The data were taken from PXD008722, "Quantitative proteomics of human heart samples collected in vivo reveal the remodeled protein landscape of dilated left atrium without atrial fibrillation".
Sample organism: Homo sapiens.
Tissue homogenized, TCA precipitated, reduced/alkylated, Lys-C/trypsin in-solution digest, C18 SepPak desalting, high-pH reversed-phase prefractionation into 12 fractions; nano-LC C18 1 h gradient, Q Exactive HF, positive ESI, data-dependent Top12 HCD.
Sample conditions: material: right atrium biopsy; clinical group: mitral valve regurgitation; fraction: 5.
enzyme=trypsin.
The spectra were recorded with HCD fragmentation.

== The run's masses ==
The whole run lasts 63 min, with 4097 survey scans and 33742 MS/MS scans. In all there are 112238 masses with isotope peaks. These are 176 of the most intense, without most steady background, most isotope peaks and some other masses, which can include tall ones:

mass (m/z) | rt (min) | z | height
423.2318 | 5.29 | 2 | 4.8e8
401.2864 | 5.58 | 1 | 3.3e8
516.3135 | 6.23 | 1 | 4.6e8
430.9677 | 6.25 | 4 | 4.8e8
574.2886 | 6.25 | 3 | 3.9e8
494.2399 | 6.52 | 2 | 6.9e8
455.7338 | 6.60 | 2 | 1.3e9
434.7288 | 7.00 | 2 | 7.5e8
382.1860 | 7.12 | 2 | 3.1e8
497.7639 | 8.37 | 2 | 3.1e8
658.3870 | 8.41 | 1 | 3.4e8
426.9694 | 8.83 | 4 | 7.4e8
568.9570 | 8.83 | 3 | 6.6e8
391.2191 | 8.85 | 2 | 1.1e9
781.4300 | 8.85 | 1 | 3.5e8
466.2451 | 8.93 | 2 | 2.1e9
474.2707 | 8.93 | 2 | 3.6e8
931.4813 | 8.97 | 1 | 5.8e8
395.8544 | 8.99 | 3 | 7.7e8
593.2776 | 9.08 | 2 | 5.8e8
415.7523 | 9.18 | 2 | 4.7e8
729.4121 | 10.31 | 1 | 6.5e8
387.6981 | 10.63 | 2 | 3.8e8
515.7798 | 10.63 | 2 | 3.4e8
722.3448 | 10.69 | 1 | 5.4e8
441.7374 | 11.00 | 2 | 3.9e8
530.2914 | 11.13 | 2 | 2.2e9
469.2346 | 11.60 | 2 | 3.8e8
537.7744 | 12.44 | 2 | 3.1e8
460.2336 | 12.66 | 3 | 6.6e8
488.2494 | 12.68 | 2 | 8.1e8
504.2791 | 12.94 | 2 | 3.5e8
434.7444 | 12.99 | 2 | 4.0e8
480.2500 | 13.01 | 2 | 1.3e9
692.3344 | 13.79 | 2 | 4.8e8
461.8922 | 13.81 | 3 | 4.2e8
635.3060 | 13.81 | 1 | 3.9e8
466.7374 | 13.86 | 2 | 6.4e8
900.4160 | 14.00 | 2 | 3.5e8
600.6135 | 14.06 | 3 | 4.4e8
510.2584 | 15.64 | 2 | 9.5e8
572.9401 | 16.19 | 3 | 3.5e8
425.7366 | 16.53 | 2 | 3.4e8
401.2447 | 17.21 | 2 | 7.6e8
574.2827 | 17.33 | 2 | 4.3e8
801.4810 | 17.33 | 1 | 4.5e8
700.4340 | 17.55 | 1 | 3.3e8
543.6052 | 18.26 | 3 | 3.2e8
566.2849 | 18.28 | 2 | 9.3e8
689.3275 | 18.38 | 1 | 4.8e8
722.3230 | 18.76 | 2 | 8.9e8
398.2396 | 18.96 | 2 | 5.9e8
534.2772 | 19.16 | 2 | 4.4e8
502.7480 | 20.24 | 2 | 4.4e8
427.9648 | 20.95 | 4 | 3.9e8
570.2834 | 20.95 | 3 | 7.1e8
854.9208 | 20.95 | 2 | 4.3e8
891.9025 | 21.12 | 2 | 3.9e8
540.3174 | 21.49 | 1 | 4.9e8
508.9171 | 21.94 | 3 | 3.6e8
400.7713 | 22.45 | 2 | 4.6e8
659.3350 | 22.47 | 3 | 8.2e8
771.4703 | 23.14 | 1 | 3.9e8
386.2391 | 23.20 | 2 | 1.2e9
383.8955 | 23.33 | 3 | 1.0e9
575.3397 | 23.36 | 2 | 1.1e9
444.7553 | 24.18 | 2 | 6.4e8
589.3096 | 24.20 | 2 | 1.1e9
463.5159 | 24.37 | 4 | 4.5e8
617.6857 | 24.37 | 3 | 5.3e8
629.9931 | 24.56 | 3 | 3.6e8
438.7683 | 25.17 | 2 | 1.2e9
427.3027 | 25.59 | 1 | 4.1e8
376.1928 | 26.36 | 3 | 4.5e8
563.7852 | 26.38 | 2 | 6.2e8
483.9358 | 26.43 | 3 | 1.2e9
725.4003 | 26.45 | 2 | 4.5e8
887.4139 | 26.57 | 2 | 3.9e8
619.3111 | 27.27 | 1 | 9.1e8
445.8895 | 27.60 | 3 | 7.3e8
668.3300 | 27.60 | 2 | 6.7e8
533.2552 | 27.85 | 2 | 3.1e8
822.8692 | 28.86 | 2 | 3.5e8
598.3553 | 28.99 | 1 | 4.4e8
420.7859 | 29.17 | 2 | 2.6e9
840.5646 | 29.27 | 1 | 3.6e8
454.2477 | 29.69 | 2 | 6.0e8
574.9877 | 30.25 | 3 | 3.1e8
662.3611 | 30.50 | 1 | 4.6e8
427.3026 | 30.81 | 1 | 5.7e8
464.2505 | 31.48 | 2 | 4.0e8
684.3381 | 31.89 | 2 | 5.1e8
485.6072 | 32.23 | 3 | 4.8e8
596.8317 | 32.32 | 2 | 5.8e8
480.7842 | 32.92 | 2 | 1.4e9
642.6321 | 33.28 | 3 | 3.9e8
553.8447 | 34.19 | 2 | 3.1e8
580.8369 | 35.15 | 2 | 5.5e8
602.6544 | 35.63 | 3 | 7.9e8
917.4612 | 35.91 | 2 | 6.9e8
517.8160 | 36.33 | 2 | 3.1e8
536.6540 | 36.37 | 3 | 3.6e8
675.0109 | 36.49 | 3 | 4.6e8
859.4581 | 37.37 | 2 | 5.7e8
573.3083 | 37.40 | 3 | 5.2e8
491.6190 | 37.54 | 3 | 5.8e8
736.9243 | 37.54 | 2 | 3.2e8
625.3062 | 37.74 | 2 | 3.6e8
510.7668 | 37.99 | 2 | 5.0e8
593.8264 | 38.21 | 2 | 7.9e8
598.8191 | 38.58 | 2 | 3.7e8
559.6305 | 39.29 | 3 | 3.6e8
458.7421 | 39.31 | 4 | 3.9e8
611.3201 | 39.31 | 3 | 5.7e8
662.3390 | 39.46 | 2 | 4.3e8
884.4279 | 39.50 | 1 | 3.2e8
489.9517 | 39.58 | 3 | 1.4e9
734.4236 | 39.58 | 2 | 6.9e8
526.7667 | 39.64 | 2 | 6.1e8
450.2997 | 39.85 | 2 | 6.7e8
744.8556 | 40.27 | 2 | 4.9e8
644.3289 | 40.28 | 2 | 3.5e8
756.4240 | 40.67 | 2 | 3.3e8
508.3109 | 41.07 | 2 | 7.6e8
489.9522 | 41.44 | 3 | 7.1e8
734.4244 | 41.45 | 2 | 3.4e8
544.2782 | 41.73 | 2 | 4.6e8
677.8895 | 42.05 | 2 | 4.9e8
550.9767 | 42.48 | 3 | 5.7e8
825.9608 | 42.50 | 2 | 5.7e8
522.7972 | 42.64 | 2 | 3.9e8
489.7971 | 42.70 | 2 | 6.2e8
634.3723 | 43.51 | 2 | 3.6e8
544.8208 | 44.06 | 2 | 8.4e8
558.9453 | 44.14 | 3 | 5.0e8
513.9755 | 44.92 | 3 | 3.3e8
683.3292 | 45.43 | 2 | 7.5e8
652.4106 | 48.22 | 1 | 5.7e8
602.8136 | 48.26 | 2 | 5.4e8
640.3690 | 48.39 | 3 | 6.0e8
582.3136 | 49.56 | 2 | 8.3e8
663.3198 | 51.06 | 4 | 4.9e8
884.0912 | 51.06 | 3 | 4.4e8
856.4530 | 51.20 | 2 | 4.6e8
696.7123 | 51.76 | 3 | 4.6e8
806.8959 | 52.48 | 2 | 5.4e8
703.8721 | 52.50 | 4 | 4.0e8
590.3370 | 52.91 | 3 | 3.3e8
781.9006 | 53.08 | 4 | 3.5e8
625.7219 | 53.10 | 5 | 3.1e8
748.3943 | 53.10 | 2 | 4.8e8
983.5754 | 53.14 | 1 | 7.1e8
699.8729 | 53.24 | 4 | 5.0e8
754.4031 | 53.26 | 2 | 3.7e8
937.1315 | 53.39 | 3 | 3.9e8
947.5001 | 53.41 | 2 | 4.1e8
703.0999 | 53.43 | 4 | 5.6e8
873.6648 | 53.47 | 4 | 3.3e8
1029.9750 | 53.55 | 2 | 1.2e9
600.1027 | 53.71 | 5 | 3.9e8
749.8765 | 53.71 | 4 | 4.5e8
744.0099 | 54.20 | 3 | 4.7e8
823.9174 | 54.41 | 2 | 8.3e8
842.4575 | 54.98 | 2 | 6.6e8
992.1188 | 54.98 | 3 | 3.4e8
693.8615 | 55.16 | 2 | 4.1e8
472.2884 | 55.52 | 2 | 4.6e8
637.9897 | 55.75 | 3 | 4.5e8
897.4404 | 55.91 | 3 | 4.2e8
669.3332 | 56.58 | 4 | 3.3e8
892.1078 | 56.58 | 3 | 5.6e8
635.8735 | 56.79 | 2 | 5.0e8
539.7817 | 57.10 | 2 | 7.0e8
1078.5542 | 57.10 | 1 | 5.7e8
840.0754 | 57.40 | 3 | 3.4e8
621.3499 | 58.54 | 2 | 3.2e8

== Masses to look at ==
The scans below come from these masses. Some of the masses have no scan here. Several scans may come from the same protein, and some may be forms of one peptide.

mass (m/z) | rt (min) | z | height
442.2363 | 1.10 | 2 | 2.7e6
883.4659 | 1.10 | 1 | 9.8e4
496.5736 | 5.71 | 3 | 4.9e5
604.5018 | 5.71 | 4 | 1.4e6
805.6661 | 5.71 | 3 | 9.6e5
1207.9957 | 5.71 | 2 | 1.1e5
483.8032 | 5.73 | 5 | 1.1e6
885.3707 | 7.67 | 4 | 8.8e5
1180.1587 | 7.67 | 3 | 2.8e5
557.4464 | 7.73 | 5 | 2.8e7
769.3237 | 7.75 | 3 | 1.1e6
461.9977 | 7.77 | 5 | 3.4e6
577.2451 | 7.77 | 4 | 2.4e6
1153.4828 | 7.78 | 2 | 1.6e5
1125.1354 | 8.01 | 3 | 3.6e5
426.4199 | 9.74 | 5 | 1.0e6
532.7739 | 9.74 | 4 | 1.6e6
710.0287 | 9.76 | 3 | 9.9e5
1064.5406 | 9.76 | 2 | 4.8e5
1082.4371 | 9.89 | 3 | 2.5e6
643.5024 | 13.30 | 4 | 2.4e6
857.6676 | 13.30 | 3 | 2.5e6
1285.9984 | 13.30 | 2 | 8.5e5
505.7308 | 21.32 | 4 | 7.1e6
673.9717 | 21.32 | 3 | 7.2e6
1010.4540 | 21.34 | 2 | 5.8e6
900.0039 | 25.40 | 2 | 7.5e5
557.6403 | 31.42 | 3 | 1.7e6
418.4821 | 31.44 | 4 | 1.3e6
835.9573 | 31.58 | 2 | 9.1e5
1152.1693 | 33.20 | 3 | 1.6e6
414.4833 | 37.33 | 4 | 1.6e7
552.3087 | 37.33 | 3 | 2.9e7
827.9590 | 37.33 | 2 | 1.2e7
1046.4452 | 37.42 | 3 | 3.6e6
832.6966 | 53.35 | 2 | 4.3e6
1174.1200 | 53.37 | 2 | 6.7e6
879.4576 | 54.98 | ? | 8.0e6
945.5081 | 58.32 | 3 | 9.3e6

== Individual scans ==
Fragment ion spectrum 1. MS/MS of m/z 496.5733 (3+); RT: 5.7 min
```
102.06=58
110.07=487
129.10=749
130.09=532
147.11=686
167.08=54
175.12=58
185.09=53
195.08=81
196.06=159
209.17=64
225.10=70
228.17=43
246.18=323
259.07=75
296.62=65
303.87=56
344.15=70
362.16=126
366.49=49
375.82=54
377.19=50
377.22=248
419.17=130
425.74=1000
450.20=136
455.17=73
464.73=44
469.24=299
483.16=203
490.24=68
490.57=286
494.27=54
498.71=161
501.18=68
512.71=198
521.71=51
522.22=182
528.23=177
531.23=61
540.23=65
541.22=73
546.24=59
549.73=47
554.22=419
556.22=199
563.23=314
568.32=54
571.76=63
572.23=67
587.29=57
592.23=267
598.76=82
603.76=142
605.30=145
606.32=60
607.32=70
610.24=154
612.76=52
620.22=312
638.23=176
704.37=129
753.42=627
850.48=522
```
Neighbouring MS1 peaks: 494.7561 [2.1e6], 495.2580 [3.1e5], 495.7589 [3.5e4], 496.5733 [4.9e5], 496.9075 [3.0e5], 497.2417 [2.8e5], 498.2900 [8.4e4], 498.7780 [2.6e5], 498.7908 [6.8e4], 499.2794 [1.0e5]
Assignment: EM(ox)SHHPP(ox)GHTVVK, 0.70
Matched peaks:
mz,ion
102.06,a1
110.07,Imm-H
129.10,y1-H2O
130.09,y1-NH3
147.11,y1
225.10,internal SH
228.17,y2-H2O
246.18,y2
259.07,b2-H2O
344.15,internal SHH-H2O
362.16,internal SHH
377.22,y7^2
425.74,y8^2
483.16,b4-H2O
490.57,p-H2O^3
494.27,y9^2
501.18,b4
512.71,b9-H2O^2
521.71,b9^2
563.23,b10-H2O^2
572.23,b10^2
605.30,internal PP(ox)GHTV
606.32,y11^2
607.32,internal P(ox)GHTVV
610.24,a5
612.76,b11-H2O^2
620.22,b5-H2O
638.23,b5
753.42,y7
850.48,y8

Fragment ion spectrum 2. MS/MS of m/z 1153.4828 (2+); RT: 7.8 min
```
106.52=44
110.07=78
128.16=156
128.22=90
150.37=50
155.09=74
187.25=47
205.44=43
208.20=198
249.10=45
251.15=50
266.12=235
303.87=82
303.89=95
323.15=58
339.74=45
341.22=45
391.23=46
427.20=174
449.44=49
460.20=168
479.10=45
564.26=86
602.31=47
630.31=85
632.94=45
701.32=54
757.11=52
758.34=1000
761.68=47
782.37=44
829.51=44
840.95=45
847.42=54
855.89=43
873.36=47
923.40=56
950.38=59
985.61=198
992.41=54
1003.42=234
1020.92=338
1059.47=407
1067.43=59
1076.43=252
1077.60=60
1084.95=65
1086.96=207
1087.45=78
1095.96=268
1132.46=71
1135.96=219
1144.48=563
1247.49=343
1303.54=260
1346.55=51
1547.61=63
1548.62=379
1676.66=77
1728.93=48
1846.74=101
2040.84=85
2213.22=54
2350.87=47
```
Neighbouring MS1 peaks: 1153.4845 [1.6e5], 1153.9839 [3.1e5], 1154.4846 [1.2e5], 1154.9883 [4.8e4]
Assignment: HQGHGIEEDEDVSDGHHHRD, 0.99
Matched peaks:
mz,ion
110.07,Imm-H
249.10,b2-NH3
266.12,b2
323.15,b3
427.20,y3
460.20,b4
564.26,y4
602.31,a6
630.31,b6
701.32,y5
758.34,y6
873.36,y7
992.41,y17^2
1003.42,b9
1020.92,y18^2
1059.47,y9
1076.43,y19-NH3^2
1084.95,y19^2
1086.96,b19^2
1132.46,b10
1144.48,p-H2O^2
1247.49,b11
1303.54,y11
1346.55,b12
1547.61,y13
1548.62,b14
1676.66,y14
1846.74,y16
2040.84,y18

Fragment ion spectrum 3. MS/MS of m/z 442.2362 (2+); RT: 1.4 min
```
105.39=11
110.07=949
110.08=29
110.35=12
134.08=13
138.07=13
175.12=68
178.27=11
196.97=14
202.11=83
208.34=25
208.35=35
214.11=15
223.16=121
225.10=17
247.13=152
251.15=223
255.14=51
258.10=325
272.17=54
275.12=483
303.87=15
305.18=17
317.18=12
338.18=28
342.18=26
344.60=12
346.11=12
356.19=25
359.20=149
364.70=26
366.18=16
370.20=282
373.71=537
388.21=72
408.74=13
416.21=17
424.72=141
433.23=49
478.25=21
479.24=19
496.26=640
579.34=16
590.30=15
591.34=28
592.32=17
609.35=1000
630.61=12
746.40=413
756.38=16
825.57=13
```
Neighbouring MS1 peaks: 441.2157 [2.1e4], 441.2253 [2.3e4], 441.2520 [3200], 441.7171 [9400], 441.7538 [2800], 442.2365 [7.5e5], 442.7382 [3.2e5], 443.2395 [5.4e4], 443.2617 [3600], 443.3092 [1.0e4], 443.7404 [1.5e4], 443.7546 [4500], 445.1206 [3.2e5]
Assignment: HHLHSPR, 0.99
Matched peaks:
mz,ion
110.07,Imm-H
175.12,y1
223.16,internal HL-CO
225.10,internal HS
247.13,a2
251.15,internal HL
255.14,y2-NH3
272.17,y2
275.12,b2
305.18,y5^2
338.18,internal LHS
342.18,y3-NH3
359.20,y3
364.70,y6-H2O^2
370.20,b3-H2O
373.71,y6^2
388.21,b3
433.23,p-H2O^2
478.25,y4-H2O
479.24,y4-NH3
496.26,y4
591.34,y5-H2O
592.32,y5-NH3
609.35,y5
746.40,y6

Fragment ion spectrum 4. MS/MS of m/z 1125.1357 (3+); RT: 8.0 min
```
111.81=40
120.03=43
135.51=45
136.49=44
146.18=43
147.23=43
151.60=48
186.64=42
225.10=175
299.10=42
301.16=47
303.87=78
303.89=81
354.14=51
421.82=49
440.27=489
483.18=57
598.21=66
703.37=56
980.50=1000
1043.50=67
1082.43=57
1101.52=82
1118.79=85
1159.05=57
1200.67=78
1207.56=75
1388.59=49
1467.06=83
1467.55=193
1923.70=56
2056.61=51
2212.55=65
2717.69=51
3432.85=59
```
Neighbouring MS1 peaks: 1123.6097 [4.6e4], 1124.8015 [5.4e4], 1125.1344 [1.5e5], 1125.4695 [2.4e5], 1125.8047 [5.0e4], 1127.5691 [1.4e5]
Assignment: SHEEDDNDDDDVSTEYGHQAHRHQDHRK selected as M+1, 0.80 / SHEEDDN(deam)DDDDVSTEYGHQAHRHQDHRK, 0.10
Matched peaks (top candidate):
mz,ion
225.10,b2
354.14,b3
440.27,y3
483.18,b4
598.21,b5
1043.50,y17^2
1118.79,p-H2O^3
1467.06,b25^2
1467.55,b25^2 13C
1923.70,b17

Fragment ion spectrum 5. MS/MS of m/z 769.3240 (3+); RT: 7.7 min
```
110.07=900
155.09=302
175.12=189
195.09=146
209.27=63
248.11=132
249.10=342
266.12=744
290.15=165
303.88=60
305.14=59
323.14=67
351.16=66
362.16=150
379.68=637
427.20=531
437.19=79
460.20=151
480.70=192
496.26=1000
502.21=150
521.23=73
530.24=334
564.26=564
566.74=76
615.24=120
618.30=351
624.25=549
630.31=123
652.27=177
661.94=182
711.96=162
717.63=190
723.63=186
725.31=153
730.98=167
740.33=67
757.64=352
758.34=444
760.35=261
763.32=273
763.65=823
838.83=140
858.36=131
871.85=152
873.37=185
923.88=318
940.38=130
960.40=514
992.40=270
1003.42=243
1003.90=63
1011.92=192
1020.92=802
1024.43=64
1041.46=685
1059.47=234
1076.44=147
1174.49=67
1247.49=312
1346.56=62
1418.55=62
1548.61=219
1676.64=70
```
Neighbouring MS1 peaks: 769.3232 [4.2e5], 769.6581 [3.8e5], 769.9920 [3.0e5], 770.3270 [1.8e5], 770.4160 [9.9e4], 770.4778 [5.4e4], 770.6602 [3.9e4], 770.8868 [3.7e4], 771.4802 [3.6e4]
The same neutral mass as scan 2, at another charge and at about the same time. Shared peaks include that scan's y3, y4, y6, y7, y9, y14, y17^2 and y18^2.
Assignment: HQGHGIEEDEDVSDGHHHRD, 0.99
Matched peaks:
mz,ion
110.07,Imm-H
195.09,internal GH
248.11,b2-H2O
249.10,b2-NH3
266.12,b2
290.15,y2
305.14,b3-H2O
323.14,b3
351.16,y5^2
379.68,y6^2
427.20,y3
437.19,y7^2
460.20,b4
480.70,y8^2
502.21,b9^2
521.23,y9-H2O^2
530.24,y9^2
564.26,y4
566.74,b10^2
615.24,b11-H2O^2
624.25,b11^2
630.31,b6
652.27,y11^2
661.94,y17^3
723.63,y19^3
740.33,y6-H2O
758.34,y6
763.32,p-H2O^3
763.65,p-NH3^3
838.83,y14^2
871.85,b16^2
873.37,y7
923.88,y16^2
940.38,b17^2
960.40,y8
992.40,y17^2
1003.42,b9
1011.92,y18-H2O^2
1020.92,y18^2
1041.46,y9-H2O
1059.47,y9
1076.44,y19-NH3^2
1174.49,y10
1247.49,b11
1346.56,b12
1418.55,y12
1548.61,b14
1676.64,y14

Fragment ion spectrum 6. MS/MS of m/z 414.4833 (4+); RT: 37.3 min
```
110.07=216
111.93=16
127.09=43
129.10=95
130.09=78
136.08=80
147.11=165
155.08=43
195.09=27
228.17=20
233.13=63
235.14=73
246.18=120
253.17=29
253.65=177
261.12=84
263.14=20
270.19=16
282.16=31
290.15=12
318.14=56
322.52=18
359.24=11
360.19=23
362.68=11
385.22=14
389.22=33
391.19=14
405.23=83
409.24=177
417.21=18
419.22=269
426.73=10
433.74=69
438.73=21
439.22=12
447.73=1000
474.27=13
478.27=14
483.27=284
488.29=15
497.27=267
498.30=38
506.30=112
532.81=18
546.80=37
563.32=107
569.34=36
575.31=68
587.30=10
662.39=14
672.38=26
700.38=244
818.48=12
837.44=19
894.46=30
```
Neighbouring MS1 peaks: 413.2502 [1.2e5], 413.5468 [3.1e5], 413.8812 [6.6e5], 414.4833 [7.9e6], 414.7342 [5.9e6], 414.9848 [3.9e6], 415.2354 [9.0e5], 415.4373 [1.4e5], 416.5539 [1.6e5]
Assignment: IRIDAMHGVVGPYVK, 0.99
Matched peaks:
mz,ion
110.07,Imm-H
127.09,b2-NH3^2
129.10,y1-H2O
130.09,y1-NH3
136.08,Imm-Y
147.11,y1
155.08,internal GP
195.09,internal HG
228.17,y2-H2O
233.13,internal PY-CO
235.14,internal YV-CO
246.18,y2
253.17,b2-NH3
253.65,y4^2
261.12,internal PY
263.14,internal YV
270.19,b2
282.16,y5^2
318.14,internal GPY
360.19,internal PYV
385.22,internal RID
409.24,y3
417.21,internal VGPY
419.22,b7^2
438.73,b8-H2O^2
439.22,b8-NH3^2
447.73,b8^2
478.27,y9^2
488.29,y4-H2O
497.27,b9^2
498.30,b4
506.30,y4
546.80,b10^2
563.32,y5
569.34,b5
575.31,b11^2
662.39,y6
672.38,a6
700.38,b6
818.48,y8
837.44,b7
894.46,b8

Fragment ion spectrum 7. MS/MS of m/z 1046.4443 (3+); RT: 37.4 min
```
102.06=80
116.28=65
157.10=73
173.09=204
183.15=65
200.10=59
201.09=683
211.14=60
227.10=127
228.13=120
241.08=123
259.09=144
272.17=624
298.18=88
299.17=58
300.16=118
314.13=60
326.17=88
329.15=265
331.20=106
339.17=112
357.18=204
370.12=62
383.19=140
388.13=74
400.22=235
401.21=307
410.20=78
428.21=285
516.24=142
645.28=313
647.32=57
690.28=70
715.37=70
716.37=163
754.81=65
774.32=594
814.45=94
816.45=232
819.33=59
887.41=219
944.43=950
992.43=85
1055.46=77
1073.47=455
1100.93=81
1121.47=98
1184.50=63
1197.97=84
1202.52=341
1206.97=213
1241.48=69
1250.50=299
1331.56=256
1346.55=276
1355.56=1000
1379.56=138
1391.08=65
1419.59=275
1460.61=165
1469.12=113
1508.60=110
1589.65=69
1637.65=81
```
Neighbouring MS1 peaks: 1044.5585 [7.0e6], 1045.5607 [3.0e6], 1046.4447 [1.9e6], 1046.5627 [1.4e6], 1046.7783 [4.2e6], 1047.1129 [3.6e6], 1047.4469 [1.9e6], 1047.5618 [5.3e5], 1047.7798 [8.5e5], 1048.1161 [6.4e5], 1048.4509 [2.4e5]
Assignment: AEVGAPLSPDHSEEEEEEEEGLEEDEPR, 0.99
Matched peaks:
mz,ion
102.06,Imm-E
157.10,internal VG
173.09,a2
183.15,internal PL-CO
201.09,b2
211.14,internal PL
227.10,internal EP
228.13,internal VGA
241.08,internal EE-H2O
259.09,internal EE
272.17,y2
298.18,internal PLS
300.16,b3
339.17,b4-H2O
357.18,b4
370.12,internal EEE-H2O
388.13,internal EEE
400.22,a5
401.21,y3
410.20,b5-H2O
428.21,b5
516.24,y4
645.28,y5
647.32,internal PLSPDH
774.32,y6
887.41,y7
944.43,y8
1055.46,y9-H2O
1073.47,y9
1100.93,y18^2
1184.50,y10-H2O
1197.97,y20-H2O^2
1202.52,y10
1206.97,y20^2
1241.48,y21-H2O^2
1250.50,y21^2
1331.56,y11
1346.55,y23-H2O^2
1355.56,y23^2
1391.08,y24^2
1419.59,y25^2
1460.61,y12
1469.12,y26^2
1589.65,y13

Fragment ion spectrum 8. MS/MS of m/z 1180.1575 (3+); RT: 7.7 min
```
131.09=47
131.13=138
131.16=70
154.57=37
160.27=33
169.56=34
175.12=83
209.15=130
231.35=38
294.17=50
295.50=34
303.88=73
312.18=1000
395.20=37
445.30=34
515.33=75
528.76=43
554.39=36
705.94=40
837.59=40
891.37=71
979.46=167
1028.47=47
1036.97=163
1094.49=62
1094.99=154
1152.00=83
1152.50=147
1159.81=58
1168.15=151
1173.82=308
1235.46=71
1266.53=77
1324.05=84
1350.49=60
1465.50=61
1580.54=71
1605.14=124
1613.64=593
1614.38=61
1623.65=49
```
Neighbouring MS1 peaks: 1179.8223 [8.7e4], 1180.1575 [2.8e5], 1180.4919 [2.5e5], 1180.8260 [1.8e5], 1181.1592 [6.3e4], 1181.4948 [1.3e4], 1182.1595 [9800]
Assignment: HRSHEEDDNDDDDVSTEYGHQAHRHQDHR selected as M+1, 0.90
Matched peaks:
mz,ion
175.12,y1
294.17,b2
312.18,y2
528.76,y8^2
891.37,b7
979.46,y16^2
1028.47,y17-NH3^2
1036.97,y17^2
1094.49,y18^2
1094.99,y18^2 13C
1152.00,y19^2
1152.50,y19^2 13C
1173.82,p-H2O^3
1235.46,b10
1266.53,y21^2
1324.05,y22^2
1350.49,b11
1465.50,b12
1580.54,b13
1605.14,b27-NH3^2
1613.64,b27^2

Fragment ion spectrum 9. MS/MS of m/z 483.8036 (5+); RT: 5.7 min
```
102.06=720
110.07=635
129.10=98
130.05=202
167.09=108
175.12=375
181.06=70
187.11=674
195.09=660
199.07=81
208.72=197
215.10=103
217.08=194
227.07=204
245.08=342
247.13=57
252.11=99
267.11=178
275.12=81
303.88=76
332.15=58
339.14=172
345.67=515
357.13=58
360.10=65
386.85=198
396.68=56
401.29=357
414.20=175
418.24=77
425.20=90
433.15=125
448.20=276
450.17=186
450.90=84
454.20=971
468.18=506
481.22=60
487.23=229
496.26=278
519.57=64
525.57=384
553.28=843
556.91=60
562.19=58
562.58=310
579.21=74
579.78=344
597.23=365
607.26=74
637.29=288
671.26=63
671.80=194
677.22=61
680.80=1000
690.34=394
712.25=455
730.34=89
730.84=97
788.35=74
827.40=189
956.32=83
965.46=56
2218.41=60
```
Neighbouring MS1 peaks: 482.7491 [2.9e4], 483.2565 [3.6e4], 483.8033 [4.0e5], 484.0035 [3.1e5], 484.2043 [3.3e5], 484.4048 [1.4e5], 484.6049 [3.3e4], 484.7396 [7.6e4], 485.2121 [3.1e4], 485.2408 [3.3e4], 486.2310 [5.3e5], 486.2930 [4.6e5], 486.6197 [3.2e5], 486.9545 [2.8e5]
Assignment: GHGSEEDEDVSDGHHHHGPSHR, 0.99
Matched peaks:
mz,ion
102.06,Imm-E
110.07,Imm-H
167.09,a2
175.12,y1
187.11,internal VS
195.09,b2
199.07,internal SE-H2O
215.10,internal DV
217.08,internal SE
227.07,internal ED-H2O
245.08,internal ED
247.13,internal HH-CO
252.11,b3
275.12,internal HH
332.15,internal GHH
339.14,b4
345.67,y6^2
360.10,internal DED
386.85,y10^3
414.20,y7^2
425.20,y11^3
450.17,b5-H2O
454.20,y12^3
468.18,b5
487.23,y13^3
496.26,y4
525.57,y14^3
553.28,y5
579.21,b6-H2O
579.78,y10^2
597.23,b6
637.29,y11^2
671.80,y12-H2O^2
680.80,y12^2
690.34,y6
712.25,b7
730.34,y13^2
730.84,y13^2 13C
827.40,y7
956.32,b9

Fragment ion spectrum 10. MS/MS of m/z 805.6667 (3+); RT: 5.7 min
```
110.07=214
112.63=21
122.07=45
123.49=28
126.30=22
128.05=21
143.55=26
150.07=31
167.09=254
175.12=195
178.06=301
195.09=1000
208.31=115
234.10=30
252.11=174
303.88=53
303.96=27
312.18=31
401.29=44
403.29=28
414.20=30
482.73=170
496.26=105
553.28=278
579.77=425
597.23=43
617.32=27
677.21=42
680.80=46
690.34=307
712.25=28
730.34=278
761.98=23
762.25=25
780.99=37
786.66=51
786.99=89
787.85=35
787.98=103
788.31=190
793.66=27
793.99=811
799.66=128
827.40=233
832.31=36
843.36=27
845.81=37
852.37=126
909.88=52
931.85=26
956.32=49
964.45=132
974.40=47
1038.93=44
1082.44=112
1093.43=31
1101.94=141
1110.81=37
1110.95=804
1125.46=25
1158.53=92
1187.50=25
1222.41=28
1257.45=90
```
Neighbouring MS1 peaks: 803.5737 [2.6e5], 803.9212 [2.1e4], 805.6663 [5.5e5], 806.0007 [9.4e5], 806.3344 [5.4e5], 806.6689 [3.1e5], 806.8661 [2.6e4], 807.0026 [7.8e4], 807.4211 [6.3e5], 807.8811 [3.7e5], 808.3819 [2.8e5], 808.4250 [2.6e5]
The same neutral mass as scan 9, at another charge and at about the same time. Shared peaks include scan 9's y4, y5, y6, y7, y7^2, y10^2, y12^2 and y13^2.
Assignment: GHGSEEDEDVSDGHHHHGPSHR, 0.99
Matched peaks:
mz,ion
110.07,Imm-H
167.09,a2
175.12,y1
195.09,b2
234.10,b3-H2O
252.11,b3
312.18,y2
414.20,y7^2
482.73,y8^2
496.26,y4
553.28,y5
579.77,y10^2
597.23,b6
680.80,y12^2
690.34,y6
712.25,b7
730.34,y13^2
786.66,y21^3
786.99,y21^3 13C
787.85,y14^2
799.66,p-H2O^3
827.40,y7
843.36,y15-H2O^2
852.37,y15^2
909.88,y16^2
931.85,b17^2
956.32,b9
964.45,y8
974.40,y17^2
1038.93,y18^2
1082.44,y19^2
1101.94,y20-H2O^2
1110.95,y20^2
1158.53,y10
1257.45,b12

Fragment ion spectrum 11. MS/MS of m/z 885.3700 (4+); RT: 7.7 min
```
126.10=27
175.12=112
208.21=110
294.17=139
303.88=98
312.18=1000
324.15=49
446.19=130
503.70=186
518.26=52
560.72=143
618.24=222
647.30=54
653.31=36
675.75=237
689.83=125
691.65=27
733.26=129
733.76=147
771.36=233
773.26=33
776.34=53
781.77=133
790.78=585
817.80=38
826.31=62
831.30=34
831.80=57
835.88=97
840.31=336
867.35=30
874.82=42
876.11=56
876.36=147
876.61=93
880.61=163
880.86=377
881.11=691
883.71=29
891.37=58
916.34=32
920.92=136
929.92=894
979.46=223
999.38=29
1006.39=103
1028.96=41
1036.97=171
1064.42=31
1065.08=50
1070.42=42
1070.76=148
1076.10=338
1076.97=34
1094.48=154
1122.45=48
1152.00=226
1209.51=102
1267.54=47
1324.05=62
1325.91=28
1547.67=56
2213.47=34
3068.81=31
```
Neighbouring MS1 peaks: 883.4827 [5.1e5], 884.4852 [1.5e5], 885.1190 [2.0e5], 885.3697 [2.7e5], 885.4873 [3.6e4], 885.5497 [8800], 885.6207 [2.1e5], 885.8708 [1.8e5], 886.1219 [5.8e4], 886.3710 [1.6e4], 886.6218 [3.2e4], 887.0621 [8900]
Assignment: HRSHEEDDNDDDDVSTEYGHQAHRHQDHR selected as M+1, 0.99
Matched peaks:
mz,ion
175.12,y1
294.17,b2
312.18,y2
324.15,b5^2
446.19,b7^2
503.70,b8^2
518.26,b4
560.72,b9^2
618.24,b10^2
647.30,b5
653.31,y16^3
675.75,b11^2
689.83,y11^2
691.65,y17^3
733.26,b12^2
733.76,b12^2 13C
771.36,y12^2
776.34,b6
781.77,b13-H2O^2
790.78,b13^2
831.30,b14-H2O^2
831.80,b14-NH3^2
835.88,y13^2
840.31,b14^2
874.82,b15-H2O^2
880.61,p-H2O^4
880.86,p-NH3^4
881.11,p-NH3^4 13C
891.37,b7
920.92,y15-H2O^2
929.92,y15^2
979.46,y16^2
1006.39,b8
1036.97,y17^2
1076.10,b27^3
1094.48,y18^2
1152.00,y19^2
1209.51,y20^2
1324.05,y22^2

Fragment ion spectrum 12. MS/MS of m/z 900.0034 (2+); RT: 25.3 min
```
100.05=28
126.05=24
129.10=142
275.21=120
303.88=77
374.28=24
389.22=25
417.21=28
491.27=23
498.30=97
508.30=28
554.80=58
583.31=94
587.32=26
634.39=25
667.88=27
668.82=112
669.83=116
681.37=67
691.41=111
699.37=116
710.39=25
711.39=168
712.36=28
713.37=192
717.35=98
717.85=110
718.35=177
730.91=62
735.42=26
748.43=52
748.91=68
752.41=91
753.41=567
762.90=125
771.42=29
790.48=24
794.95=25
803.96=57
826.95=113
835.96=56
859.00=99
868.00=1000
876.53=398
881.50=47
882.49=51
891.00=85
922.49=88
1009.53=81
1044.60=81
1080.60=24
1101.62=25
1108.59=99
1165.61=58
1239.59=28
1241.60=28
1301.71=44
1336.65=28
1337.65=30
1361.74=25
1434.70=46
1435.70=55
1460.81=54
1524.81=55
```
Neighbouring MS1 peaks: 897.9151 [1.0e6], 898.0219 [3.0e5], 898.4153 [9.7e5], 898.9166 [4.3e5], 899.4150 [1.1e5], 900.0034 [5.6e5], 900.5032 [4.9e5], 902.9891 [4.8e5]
Assignment: IRIDAM(ox)HGVVGPYVKK, 0.90
Matched peaks:
mz,ion
129.10,y1-H2O
275.21,y2
374.28,y3
417.21,internal VGPY
498.30,b4
554.80,b10^2
583.31,b11^2
634.39,y5
691.41,y6
713.37,b13^2
762.90,b14^2
790.48,y7
826.95,b15^2
868.00,p-CH4SO^2
891.00,p-H2O^2
1009.53,b9
1044.60,b10-CH4SO
1080.60,a10
1101.62,b11-CH4SO
1108.59,b10
1165.61,b11
1301.71,y12
1361.74,b13-CH4SO
1460.81,b14-CH4SO
1524.81,b14

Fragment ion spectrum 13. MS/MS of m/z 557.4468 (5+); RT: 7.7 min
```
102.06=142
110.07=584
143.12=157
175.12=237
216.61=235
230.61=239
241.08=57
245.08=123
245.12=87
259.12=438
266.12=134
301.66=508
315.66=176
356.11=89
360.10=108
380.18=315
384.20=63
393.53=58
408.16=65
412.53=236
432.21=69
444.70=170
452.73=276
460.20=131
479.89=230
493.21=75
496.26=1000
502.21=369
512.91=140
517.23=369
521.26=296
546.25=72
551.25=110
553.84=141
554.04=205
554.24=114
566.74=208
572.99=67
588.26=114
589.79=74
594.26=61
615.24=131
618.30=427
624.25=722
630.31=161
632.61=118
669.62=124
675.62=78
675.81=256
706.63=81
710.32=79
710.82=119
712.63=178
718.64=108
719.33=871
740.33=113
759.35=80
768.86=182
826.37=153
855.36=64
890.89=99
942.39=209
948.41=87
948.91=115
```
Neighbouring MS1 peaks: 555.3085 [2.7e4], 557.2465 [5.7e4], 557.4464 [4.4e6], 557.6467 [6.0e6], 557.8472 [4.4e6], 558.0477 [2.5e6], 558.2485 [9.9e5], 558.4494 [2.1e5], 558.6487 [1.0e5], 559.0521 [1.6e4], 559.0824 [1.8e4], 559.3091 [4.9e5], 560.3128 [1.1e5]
Relative to scan 2, the neutral mass is about 477.25 Da heavier. The peaks in common include scan 2's b2, b4 and b6.
Assignment: HQGHGIEEDEDVSDGHHHRDPSHR, 0.99
Matched peaks:
mz,ion
102.06,Imm-E
110.07,Imm-H
175.12,y1
230.61,b4^2
245.08,internal ED
259.12,b5^2
266.12,b2
315.66,b6^2
360.10,internal DED
380.18,b7^2
384.20,y6^2
393.53,y9^3
412.53,y10^3
432.21,a4
444.70,b8^2
452.73,y7^2
460.20,b4
479.89,y12^3
493.21,b9-H2O^2
496.26,y4
502.21,b9^2
512.91,y13^3
517.23,b5
521.26,y8^2
546.25,internal HHRD
551.25,y14^3
553.84,p-H2O^5
554.04,p-NH3^5
554.24,p-NH3^5 13C
566.74,b10^2
589.79,y9^2
594.26,y15^3
615.24,b11-H2O^2
618.30,y10^2
624.25,b11^2
630.31,b6
632.61,y16^3
675.62,y17^3
675.81,y11^2
710.32,y12-H2O^2
710.82,y12-NH3^2
718.64,y18^3
719.33,y12^2
759.35,b7
768.86,y13^2
826.37,y14^2
890.89,y15^2
948.41,y16^2
948.91,y16^2 13C

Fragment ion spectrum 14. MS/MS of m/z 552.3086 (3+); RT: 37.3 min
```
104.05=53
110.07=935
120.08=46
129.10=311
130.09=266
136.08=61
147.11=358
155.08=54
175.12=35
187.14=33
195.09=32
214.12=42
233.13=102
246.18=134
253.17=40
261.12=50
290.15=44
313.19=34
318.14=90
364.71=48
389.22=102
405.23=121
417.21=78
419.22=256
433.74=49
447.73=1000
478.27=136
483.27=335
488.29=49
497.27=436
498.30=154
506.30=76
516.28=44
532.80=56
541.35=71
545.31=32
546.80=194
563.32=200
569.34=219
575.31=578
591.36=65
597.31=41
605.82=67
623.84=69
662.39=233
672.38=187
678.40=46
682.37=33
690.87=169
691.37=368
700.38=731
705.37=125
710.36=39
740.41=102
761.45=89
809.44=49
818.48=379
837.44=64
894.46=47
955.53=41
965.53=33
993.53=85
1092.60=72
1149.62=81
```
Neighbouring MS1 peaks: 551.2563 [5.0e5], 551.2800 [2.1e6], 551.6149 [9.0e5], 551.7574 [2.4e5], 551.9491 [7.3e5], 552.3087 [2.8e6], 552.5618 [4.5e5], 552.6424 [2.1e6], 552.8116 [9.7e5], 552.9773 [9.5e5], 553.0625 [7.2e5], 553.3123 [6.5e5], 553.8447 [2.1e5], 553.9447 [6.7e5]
The same neutral mass as scan 6, in a different charge state and at about the same time. Recurring here: that scan's b11^2, y1, y2, y4, y5, y6, y8 and y9^2.
Assignment: IRIDAMHGVVGPYVK, 0.99
Matched peaks:
mz,ion
104.05,Imm-M
110.07,Imm-H
129.10,y1-H2O
130.09,y1-NH3
136.08,Imm-Y
147.11,y1
155.08,internal GP
195.09,internal HG
233.13,internal PY-CO
246.18,y2
253.17,b2-NH3
261.12,internal PY
313.19,internal GVVG
318.14,internal GPY
417.21,internal VGPY
419.22,b7^2
447.73,b8^2
478.27,y9^2
488.29,y4-H2O
497.27,b9^2
498.30,b4
506.30,y4
541.35,a5
546.80,b10^2
563.32,y5
569.34,b5
575.31,b11^2
623.84,b12^2
662.39,y6
672.38,a6
682.37,b6-H2O
700.38,b6
705.37,b13^2
761.45,y7
818.48,y8
837.44,b7
894.46,b8
955.53,y9
965.53,a9
993.53,b9
1092.60,b10
1149.62,b11

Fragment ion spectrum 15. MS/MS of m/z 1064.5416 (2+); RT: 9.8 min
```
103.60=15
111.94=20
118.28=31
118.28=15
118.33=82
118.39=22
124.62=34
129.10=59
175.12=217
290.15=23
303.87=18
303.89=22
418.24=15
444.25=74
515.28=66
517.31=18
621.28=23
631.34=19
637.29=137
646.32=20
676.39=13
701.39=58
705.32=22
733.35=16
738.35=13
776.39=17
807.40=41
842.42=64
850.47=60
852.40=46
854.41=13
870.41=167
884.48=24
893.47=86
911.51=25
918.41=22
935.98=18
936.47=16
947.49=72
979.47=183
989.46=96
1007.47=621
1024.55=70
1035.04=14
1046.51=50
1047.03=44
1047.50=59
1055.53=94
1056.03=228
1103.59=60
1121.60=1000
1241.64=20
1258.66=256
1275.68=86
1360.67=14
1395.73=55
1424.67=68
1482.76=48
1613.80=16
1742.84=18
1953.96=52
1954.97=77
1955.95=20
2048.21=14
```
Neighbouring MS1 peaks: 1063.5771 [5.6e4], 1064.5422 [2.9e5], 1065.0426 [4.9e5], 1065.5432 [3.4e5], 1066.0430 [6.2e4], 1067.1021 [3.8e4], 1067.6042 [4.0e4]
Assignment: GSIKEMSHHPP(ox)GHTVVKDR, 0.98
Matched peaks:
mz,ion
175.12,y1
290.15,y2
418.24,y3
515.28,b5
517.31,y4
646.32,b6
733.35,b7
807.40,y14^2
842.42,a8
852.40,b8-H2O
870.41,b8
911.51,y8
979.47,a9
989.46,b9-H2O
1007.47,b9
1024.55,y9
1055.53,p-H2O^2
1056.03,p-NH3^2
1103.59,y10-H2O
1121.60,y10
1241.64,y11-NH3
1258.66,y11
1395.73,y12
1482.76,y13
1613.80,y14
1742.84,y15
1953.96,b18
1954.97,b18 13C

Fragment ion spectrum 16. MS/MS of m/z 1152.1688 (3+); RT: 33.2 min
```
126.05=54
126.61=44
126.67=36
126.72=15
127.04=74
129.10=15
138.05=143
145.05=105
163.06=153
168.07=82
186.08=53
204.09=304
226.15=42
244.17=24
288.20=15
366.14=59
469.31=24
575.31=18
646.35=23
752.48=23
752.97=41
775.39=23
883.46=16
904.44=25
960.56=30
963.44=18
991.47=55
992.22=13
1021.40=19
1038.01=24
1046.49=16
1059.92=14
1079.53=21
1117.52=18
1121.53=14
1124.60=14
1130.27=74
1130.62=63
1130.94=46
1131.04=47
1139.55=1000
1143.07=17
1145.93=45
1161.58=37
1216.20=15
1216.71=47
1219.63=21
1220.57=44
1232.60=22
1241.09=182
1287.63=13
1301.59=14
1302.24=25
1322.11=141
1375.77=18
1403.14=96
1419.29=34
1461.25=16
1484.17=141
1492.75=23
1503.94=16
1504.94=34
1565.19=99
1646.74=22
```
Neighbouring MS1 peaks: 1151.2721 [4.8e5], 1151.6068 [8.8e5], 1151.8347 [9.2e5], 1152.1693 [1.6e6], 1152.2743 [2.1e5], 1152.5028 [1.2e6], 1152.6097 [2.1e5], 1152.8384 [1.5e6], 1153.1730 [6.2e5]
Assignment: no reliable match

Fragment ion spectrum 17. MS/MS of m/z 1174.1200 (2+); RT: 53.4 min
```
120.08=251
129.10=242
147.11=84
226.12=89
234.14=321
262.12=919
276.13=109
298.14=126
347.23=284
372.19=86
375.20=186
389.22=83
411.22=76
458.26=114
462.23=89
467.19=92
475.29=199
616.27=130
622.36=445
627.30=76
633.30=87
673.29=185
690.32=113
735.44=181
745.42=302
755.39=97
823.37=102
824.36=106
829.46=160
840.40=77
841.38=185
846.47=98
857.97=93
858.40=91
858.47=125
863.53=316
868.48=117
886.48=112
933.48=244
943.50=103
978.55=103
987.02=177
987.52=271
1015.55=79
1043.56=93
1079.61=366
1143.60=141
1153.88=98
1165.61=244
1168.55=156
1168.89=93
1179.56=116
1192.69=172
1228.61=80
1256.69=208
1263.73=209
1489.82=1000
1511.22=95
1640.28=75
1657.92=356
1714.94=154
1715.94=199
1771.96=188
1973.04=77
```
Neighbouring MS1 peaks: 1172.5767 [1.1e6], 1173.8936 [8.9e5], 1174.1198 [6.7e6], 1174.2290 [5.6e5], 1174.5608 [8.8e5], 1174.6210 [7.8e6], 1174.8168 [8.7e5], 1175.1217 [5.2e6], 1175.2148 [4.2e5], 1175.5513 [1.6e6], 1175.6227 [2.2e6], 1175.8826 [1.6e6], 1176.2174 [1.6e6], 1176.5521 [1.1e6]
Assignment: FNISNGGPAPEAITDKIFQISK, 0.99
Matched peaks:
mz,ion
120.08,Imm-F
129.10,y1-H2O
147.11,y1
226.12,internal GPA
234.14,y2
262.12,b2
276.13,internal FQ
298.14,internal APE
347.23,y3
372.19,internal ISNG
375.20,b3
389.22,internal IFQ
411.22,internal PEAI
458.26,y4-NH3
462.23,b4
475.29,y4
616.27,b6-NH3
622.36,y5
627.30,internal PEAITD
633.30,b6
673.29,b7-NH3
690.32,b7
735.44,y6
745.42,y13^2
829.46,y15^2
840.40,b9-H2O
841.38,b9-NH3
857.97,y16^2
858.40,b9
858.47,y16^2 13C
863.53,y7
886.48,y17^2
943.50,y18^2
978.55,y8
987.02,y19^2
987.52,y19^2 13C
1043.56,y20^2
1079.61,y9
1165.61,p-NH3^2
1192.69,y10
1263.73,y11
1489.82,y13
1657.92,y15
1714.94,y16
1715.94,y16 13C
1771.96,y17
1973.04,y19

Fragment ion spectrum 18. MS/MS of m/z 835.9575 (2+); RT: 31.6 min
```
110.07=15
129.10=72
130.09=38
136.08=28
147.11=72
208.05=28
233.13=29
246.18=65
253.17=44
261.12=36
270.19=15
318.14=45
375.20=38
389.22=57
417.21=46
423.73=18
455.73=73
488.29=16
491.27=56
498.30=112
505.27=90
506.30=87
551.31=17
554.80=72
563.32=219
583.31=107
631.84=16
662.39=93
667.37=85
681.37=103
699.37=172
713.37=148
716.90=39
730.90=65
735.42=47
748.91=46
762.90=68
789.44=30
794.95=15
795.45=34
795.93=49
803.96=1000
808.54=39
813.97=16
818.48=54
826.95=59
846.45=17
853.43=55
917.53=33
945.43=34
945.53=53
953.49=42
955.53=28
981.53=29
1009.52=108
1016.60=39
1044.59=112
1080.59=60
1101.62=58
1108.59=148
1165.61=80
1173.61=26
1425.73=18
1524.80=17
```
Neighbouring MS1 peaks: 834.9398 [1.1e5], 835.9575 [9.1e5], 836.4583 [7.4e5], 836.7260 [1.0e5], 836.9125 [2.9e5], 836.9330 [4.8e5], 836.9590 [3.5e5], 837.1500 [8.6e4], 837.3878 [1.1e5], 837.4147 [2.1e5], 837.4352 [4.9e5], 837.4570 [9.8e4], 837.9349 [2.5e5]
Relative to scan 6, this peptide measures about 16.00 Da heavier. Recurring here: that scan's b2, b4, y1, y2, y4, y5, y6 and y8. Shifted by that mass, divided by the ion's charge: that scan's b7 to 853.43, b8^2 to 455.73, b9^2 to 505.27, b10^2 to 554.80, b11^2 to 583.31.
Assignment: IRIDAM(ox)HGVVGPYVK, 0.99
Matched peaks:
mz,ion
110.07,Imm-H
129.10,y1-H2O
130.09,y1-NH3
136.08,Imm-Y
147.11,y1
233.13,internal PY-CO
246.18,y2
253.17,b2-NH3
261.12,internal PY
270.19,b2
318.14,internal GPY
417.21,internal VGPY
455.73,b8^2
488.29,y4-H2O
498.30,b4
505.27,b9^2
506.30,y4
554.80,b10^2
563.32,y5
583.31,b11^2
631.84,b12^2
662.39,y6
713.37,b13^2
762.90,b14^2
789.44,b7-CH4SO
803.96,p-CH4SO^2
818.48,y8
826.95,p-H2O^2
846.45,b8-CH4SO
853.43,b7
945.53,b9-CH4SO
955.53,y9
981.53,a9
1009.52,b9
1044.59,b10-CH4SO
1080.59,a10
1101.62,b11-CH4SO
1108.59,b10
1165.61,b11
1173.61,y11
1425.73,b13
1524.80,b14

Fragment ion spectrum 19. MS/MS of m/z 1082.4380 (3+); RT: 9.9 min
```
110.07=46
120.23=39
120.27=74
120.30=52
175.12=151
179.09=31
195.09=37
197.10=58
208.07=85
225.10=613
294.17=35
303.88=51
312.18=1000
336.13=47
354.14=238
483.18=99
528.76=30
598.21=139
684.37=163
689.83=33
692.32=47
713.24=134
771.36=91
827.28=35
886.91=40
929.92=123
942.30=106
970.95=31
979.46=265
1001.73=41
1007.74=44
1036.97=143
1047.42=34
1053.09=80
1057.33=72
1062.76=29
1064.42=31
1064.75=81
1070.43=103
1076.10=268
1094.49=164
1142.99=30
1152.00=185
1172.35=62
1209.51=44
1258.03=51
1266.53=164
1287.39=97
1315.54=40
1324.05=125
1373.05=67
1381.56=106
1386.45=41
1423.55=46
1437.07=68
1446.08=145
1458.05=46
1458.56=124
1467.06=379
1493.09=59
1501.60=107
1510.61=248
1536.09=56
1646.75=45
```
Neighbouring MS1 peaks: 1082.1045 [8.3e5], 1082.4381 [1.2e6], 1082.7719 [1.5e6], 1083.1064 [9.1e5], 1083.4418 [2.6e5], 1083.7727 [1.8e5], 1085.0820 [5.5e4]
Assignment: SHEEDDNDDDDVSTEYGHQAHRHQDHR selected as M+1, 0.99
Matched peaks:
mz,ion
110.07,Imm-H
175.12,y1
195.09,internal GH
197.10,a2
225.10,b2
294.17,y2-H2O
312.18,y2
336.13,b3-H2O
354.14,b3
483.18,b4
528.76,y8^2
598.21,b5
689.83,y11^2
692.32,y5
713.24,b6
771.36,y12^2
827.28,b7
929.92,y15^2
942.30,b8
970.95,y16-NH3^2
979.46,y16^2
1036.97,y17^2
1053.09,y26^3
1057.33,b9
1076.10,p-H2O^3
1094.49,y18^2
1142.99,y19-H2O^2
1152.00,y19^2
1172.35,b10
1209.51,y20^2
1258.03,y21-NH3^2
1266.53,y21^2
1287.39,b11
1315.54,y22-NH3^2
1324.05,y22^2
1373.05,y23-NH3^2
1381.56,y23^2
1386.45,b12
1437.07,y24-H2O^2
1446.08,y24^2
1458.05,b25-H2O^2
1458.56,b25-NH3^2
1467.06,b25^2
1501.60,y25-H2O^2
1510.61,y25^2

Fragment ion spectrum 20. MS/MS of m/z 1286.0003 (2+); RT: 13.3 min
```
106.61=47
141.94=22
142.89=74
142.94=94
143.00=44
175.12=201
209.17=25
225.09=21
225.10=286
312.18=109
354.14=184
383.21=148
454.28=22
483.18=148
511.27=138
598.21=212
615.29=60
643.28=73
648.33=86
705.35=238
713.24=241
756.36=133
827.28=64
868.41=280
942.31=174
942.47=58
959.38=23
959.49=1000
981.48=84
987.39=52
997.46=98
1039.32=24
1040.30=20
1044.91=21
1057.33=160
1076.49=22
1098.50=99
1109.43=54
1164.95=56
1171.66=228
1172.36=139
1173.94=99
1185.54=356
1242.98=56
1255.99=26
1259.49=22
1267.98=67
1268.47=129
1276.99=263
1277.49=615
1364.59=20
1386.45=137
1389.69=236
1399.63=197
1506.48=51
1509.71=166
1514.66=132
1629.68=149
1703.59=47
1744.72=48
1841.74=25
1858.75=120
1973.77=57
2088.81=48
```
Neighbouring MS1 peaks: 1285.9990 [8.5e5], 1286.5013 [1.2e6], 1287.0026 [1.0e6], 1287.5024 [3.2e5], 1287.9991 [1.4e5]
Assignment: SHEEDDNDDDDVSTEYGHQAHR, 0.99
Matched peaks:
mz,ion
175.12,y1
225.10,b2
312.18,y2
354.14,b3
383.21,y3
483.18,b4
511.27,y4
598.21,b5
648.33,y5
705.35,y6
713.24,b6
827.28,b7
868.41,y7
942.31,b8
987.39,y17^2
997.46,y8
1039.32,b9-H2O
1040.30,b9-NH3
1044.91,y18^2
1057.33,b9
1098.50,y9
1109.43,y19^2
1164.95,y20-H2O^2
1172.36,b10
1173.94,y20^2
1185.54,y10
1276.99,p-H2O^2
1277.49,p-NH3^2
1386.45,b12
1399.63,y12
1514.66,y13
1629.68,y14
1744.72,y15
1841.74,y16-NH3
1858.75,y16
1973.77,y17
2088.81,y18

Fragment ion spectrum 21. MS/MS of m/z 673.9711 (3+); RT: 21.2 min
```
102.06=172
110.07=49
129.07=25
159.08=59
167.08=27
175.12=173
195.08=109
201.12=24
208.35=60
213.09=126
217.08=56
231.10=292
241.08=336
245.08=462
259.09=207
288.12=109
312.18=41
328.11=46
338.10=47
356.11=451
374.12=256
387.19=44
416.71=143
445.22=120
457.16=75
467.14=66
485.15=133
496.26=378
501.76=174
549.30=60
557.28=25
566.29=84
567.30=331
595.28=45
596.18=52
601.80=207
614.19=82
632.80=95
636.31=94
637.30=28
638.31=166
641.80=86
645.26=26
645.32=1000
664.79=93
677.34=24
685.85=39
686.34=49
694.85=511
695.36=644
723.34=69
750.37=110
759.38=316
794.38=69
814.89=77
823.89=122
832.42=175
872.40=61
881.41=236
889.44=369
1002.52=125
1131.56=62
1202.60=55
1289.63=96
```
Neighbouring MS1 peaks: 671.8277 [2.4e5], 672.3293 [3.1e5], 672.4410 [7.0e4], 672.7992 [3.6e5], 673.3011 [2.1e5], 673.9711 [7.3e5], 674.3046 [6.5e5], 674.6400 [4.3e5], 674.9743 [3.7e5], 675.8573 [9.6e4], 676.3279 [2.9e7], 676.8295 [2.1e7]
Assignment: EEDEEVSAELGHQAPSHR, 0.99
Matched peaks:
mz,ion
102.06,a1
110.07,Imm-H
159.08,internal SA
175.12,y1
217.08,internal ED-CO
231.10,a2
241.08,b2-H2O
245.08,internal ED
259.09,b2
288.12,internal SAE
312.18,y2
356.11,b3-H2O
374.12,b3
387.19,internal EVSA
416.71,y7^2
445.22,y8^2
485.15,b4-H2O
496.26,y4
501.76,y9^2
557.28,y10-H2O^2
566.29,y10^2
567.30,y5
601.80,y11^2
614.19,b5-H2O
636.31,y12-H2O^2
645.32,y12^2
677.34,y6-H2O
685.85,y13-H2O^2
686.34,y13-NH3^2
694.85,y13^2
695.36,y6
750.37,y14-H2O^2
759.38,y14^2
814.89,y15-H2O^2
823.89,y15^2
832.42,y7
872.40,y8-NH3
881.41,y16^2
889.44,y8
1002.52,y9
1131.56,y10
1202.60,y11
1289.63,y12

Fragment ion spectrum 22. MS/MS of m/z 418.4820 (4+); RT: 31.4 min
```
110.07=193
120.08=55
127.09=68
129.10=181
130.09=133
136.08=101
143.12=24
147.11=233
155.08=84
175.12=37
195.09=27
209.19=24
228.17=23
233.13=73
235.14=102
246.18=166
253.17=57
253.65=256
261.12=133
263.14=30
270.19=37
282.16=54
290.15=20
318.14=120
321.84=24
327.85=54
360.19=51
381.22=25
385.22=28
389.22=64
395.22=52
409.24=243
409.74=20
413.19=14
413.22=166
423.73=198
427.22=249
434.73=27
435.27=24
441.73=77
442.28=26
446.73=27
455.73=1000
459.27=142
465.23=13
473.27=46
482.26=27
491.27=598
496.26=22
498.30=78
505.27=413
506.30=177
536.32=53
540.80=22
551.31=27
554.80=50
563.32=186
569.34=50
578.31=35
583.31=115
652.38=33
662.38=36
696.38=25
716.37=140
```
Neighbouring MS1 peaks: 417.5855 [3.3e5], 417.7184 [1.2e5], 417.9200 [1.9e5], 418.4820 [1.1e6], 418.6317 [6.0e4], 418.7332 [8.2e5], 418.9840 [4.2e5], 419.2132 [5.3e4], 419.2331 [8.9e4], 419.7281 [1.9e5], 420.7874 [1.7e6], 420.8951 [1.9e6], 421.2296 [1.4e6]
Same neutral mass as scan 18, in a different charge state and at about the same time. The peaks in common include scan 18's b9^2, b10^2, b11^2, y1, y2, y4, y5 and y6.
Assignment: IRIDAM(ox)HGVVGPYVK, 0.99
Matched peaks:
mz,ion
110.07,Imm-H
127.09,b2-NH3^2
129.10,y1-H2O
130.09,y1-NH3
136.08,Imm-Y
147.11,y1
155.08,internal GP
195.09,internal HG
228.17,y2-H2O
233.13,internal PY-CO
235.14,internal YV-CO
246.18,y2
253.17,b2-NH3
253.65,y4^2
261.12,internal PY
263.14,internal YV
270.19,b2
282.16,y5^2
318.14,internal GPY
360.19,internal PYV
385.22,internal RID
409.24,y3
427.22,b7^2
446.73,b8-H2O^2
455.73,b8^2
496.26,b9-H2O^2
498.30,b4
505.27,b9^2
506.30,y4
554.80,b10^2
563.32,y5
569.34,b5
583.31,b11^2
652.38,b6-CH4SO
662.38,y6
716.37,b6

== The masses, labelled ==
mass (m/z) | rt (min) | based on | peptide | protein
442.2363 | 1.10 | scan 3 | HHLHSPR | HRC
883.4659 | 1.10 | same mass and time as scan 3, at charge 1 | HHLHSPR | HRC
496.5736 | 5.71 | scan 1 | EM(ox)SHHPP(ox)GHTVVK (uncertain) | HRC, if the peptide is right
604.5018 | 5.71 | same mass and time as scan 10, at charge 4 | GHGSEEDEDVSDGHHHHGPSHR | HRC
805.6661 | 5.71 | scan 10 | GHGSEEDEDVSDGHHHHGPSHR | HRC
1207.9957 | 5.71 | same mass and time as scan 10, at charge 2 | GHGSEEDEDVSDGHHHHGPSHR | HRC
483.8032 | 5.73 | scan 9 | GHGSEEDEDVSDGHHHHGPSHR | HRC
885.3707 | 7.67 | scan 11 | HRSHEEDDNDDDDVSTEYGHQAHRHQDHR selected as M+1 | HRC
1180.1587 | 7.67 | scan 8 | HRSHEEDDNDDDDVSTEYGHQAHRHQDHR selected as M+1 | HRC
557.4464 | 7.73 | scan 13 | HQGHGIEEDEDVSDGHHHRDPSHR | HRC
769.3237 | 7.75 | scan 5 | HQGHGIEEDEDVSDGHHHRD | HRC
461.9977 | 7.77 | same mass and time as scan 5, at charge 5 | HQGHGIEEDEDVSDGHHHRD | HRC
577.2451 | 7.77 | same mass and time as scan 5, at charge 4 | HQGHGIEEDEDVSDGHHHRD | HRC
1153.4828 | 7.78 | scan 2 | HQGHGIEEDEDVSDGHHHRD | HRC
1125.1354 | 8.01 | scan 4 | SHEEDDNDDDDVSTEYGHQAHRHQDHRK selected as M+1 (uncertain) | HRC
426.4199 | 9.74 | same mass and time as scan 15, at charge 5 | GSIKEMSHHPP(ox)GHTVVKDR | HRC
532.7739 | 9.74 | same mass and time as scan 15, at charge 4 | GSIKEMSHHPP(ox)GHTVVKDR | HRC
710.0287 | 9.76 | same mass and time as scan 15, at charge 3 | GSIKEMSHHPP(ox)GHTVVKDR | HRC
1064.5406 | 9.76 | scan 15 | GSIKEMSHHPP(ox)GHTVVKDR | HRC
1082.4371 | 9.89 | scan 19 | SHEEDDNDDDDVSTEYGHQAHRHQDHR selected as M+1 | HRC
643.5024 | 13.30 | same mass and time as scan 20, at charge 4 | SHEEDDNDDDDVSTEYGHQAHR | HRC
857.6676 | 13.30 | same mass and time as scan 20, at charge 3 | SHEEDDNDDDDVSTEYGHQAHR | HRC
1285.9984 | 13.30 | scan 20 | SHEEDDNDDDDVSTEYGHQAHR | HRC
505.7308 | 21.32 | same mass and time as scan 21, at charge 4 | EEDEEVSAELGHQAPSHR | HRC
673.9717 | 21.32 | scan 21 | EEDEEVSAELGHQAPSHR | HRC
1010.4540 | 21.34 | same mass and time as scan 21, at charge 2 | EEDEEVSAELGHQAPSHR | HRC
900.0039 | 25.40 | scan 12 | IRIDAM(ox)HGVVGPYVKK | PGM1
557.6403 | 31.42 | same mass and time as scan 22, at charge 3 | IRIDAM(ox)HGVVGPYVK | PGM1
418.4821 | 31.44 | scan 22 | IRIDAM(ox)HGVVGPYVK | PGM1
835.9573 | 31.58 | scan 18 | IRIDAM(ox)HGVVGPYVK | PGM1
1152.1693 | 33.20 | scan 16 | unknown | -
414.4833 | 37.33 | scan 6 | IRIDAMHGVVGPYVK | PGM1
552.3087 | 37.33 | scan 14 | IRIDAMHGVVGPYVK | PGM1
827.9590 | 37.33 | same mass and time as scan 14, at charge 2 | IRIDAMHGVVGPYVK | PGM1
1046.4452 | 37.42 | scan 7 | AEVGAPLSPDHSEEEEEEEEGLEEDEPR | HRC
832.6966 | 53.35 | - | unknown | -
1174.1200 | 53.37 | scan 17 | FNISNGGPAPEAITDKIFQISK | PGM1
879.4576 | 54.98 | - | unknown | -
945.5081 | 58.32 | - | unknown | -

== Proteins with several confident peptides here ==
- Scans 2, 3, 4, 5, 7, 8, 9, 10, 11, 13, 15, 19, 20 and 21: 11 peptides of Sarcoplasmic reticulum histidine-rich calcium-binding protein (HRC, P23327). These scans cover residues 59-65, 218-239, 273-326, 425-442, 456-474 and 556-583 of its 699 residues. Scan 1 may belong here too.
- Scans 6, 12, 14, 17, 18 and 22: 3 peptides of Phosphoglucomutase-1 (PGM1, P36871). These scans cover residues 131-152 and 220-235 of its 562 residues.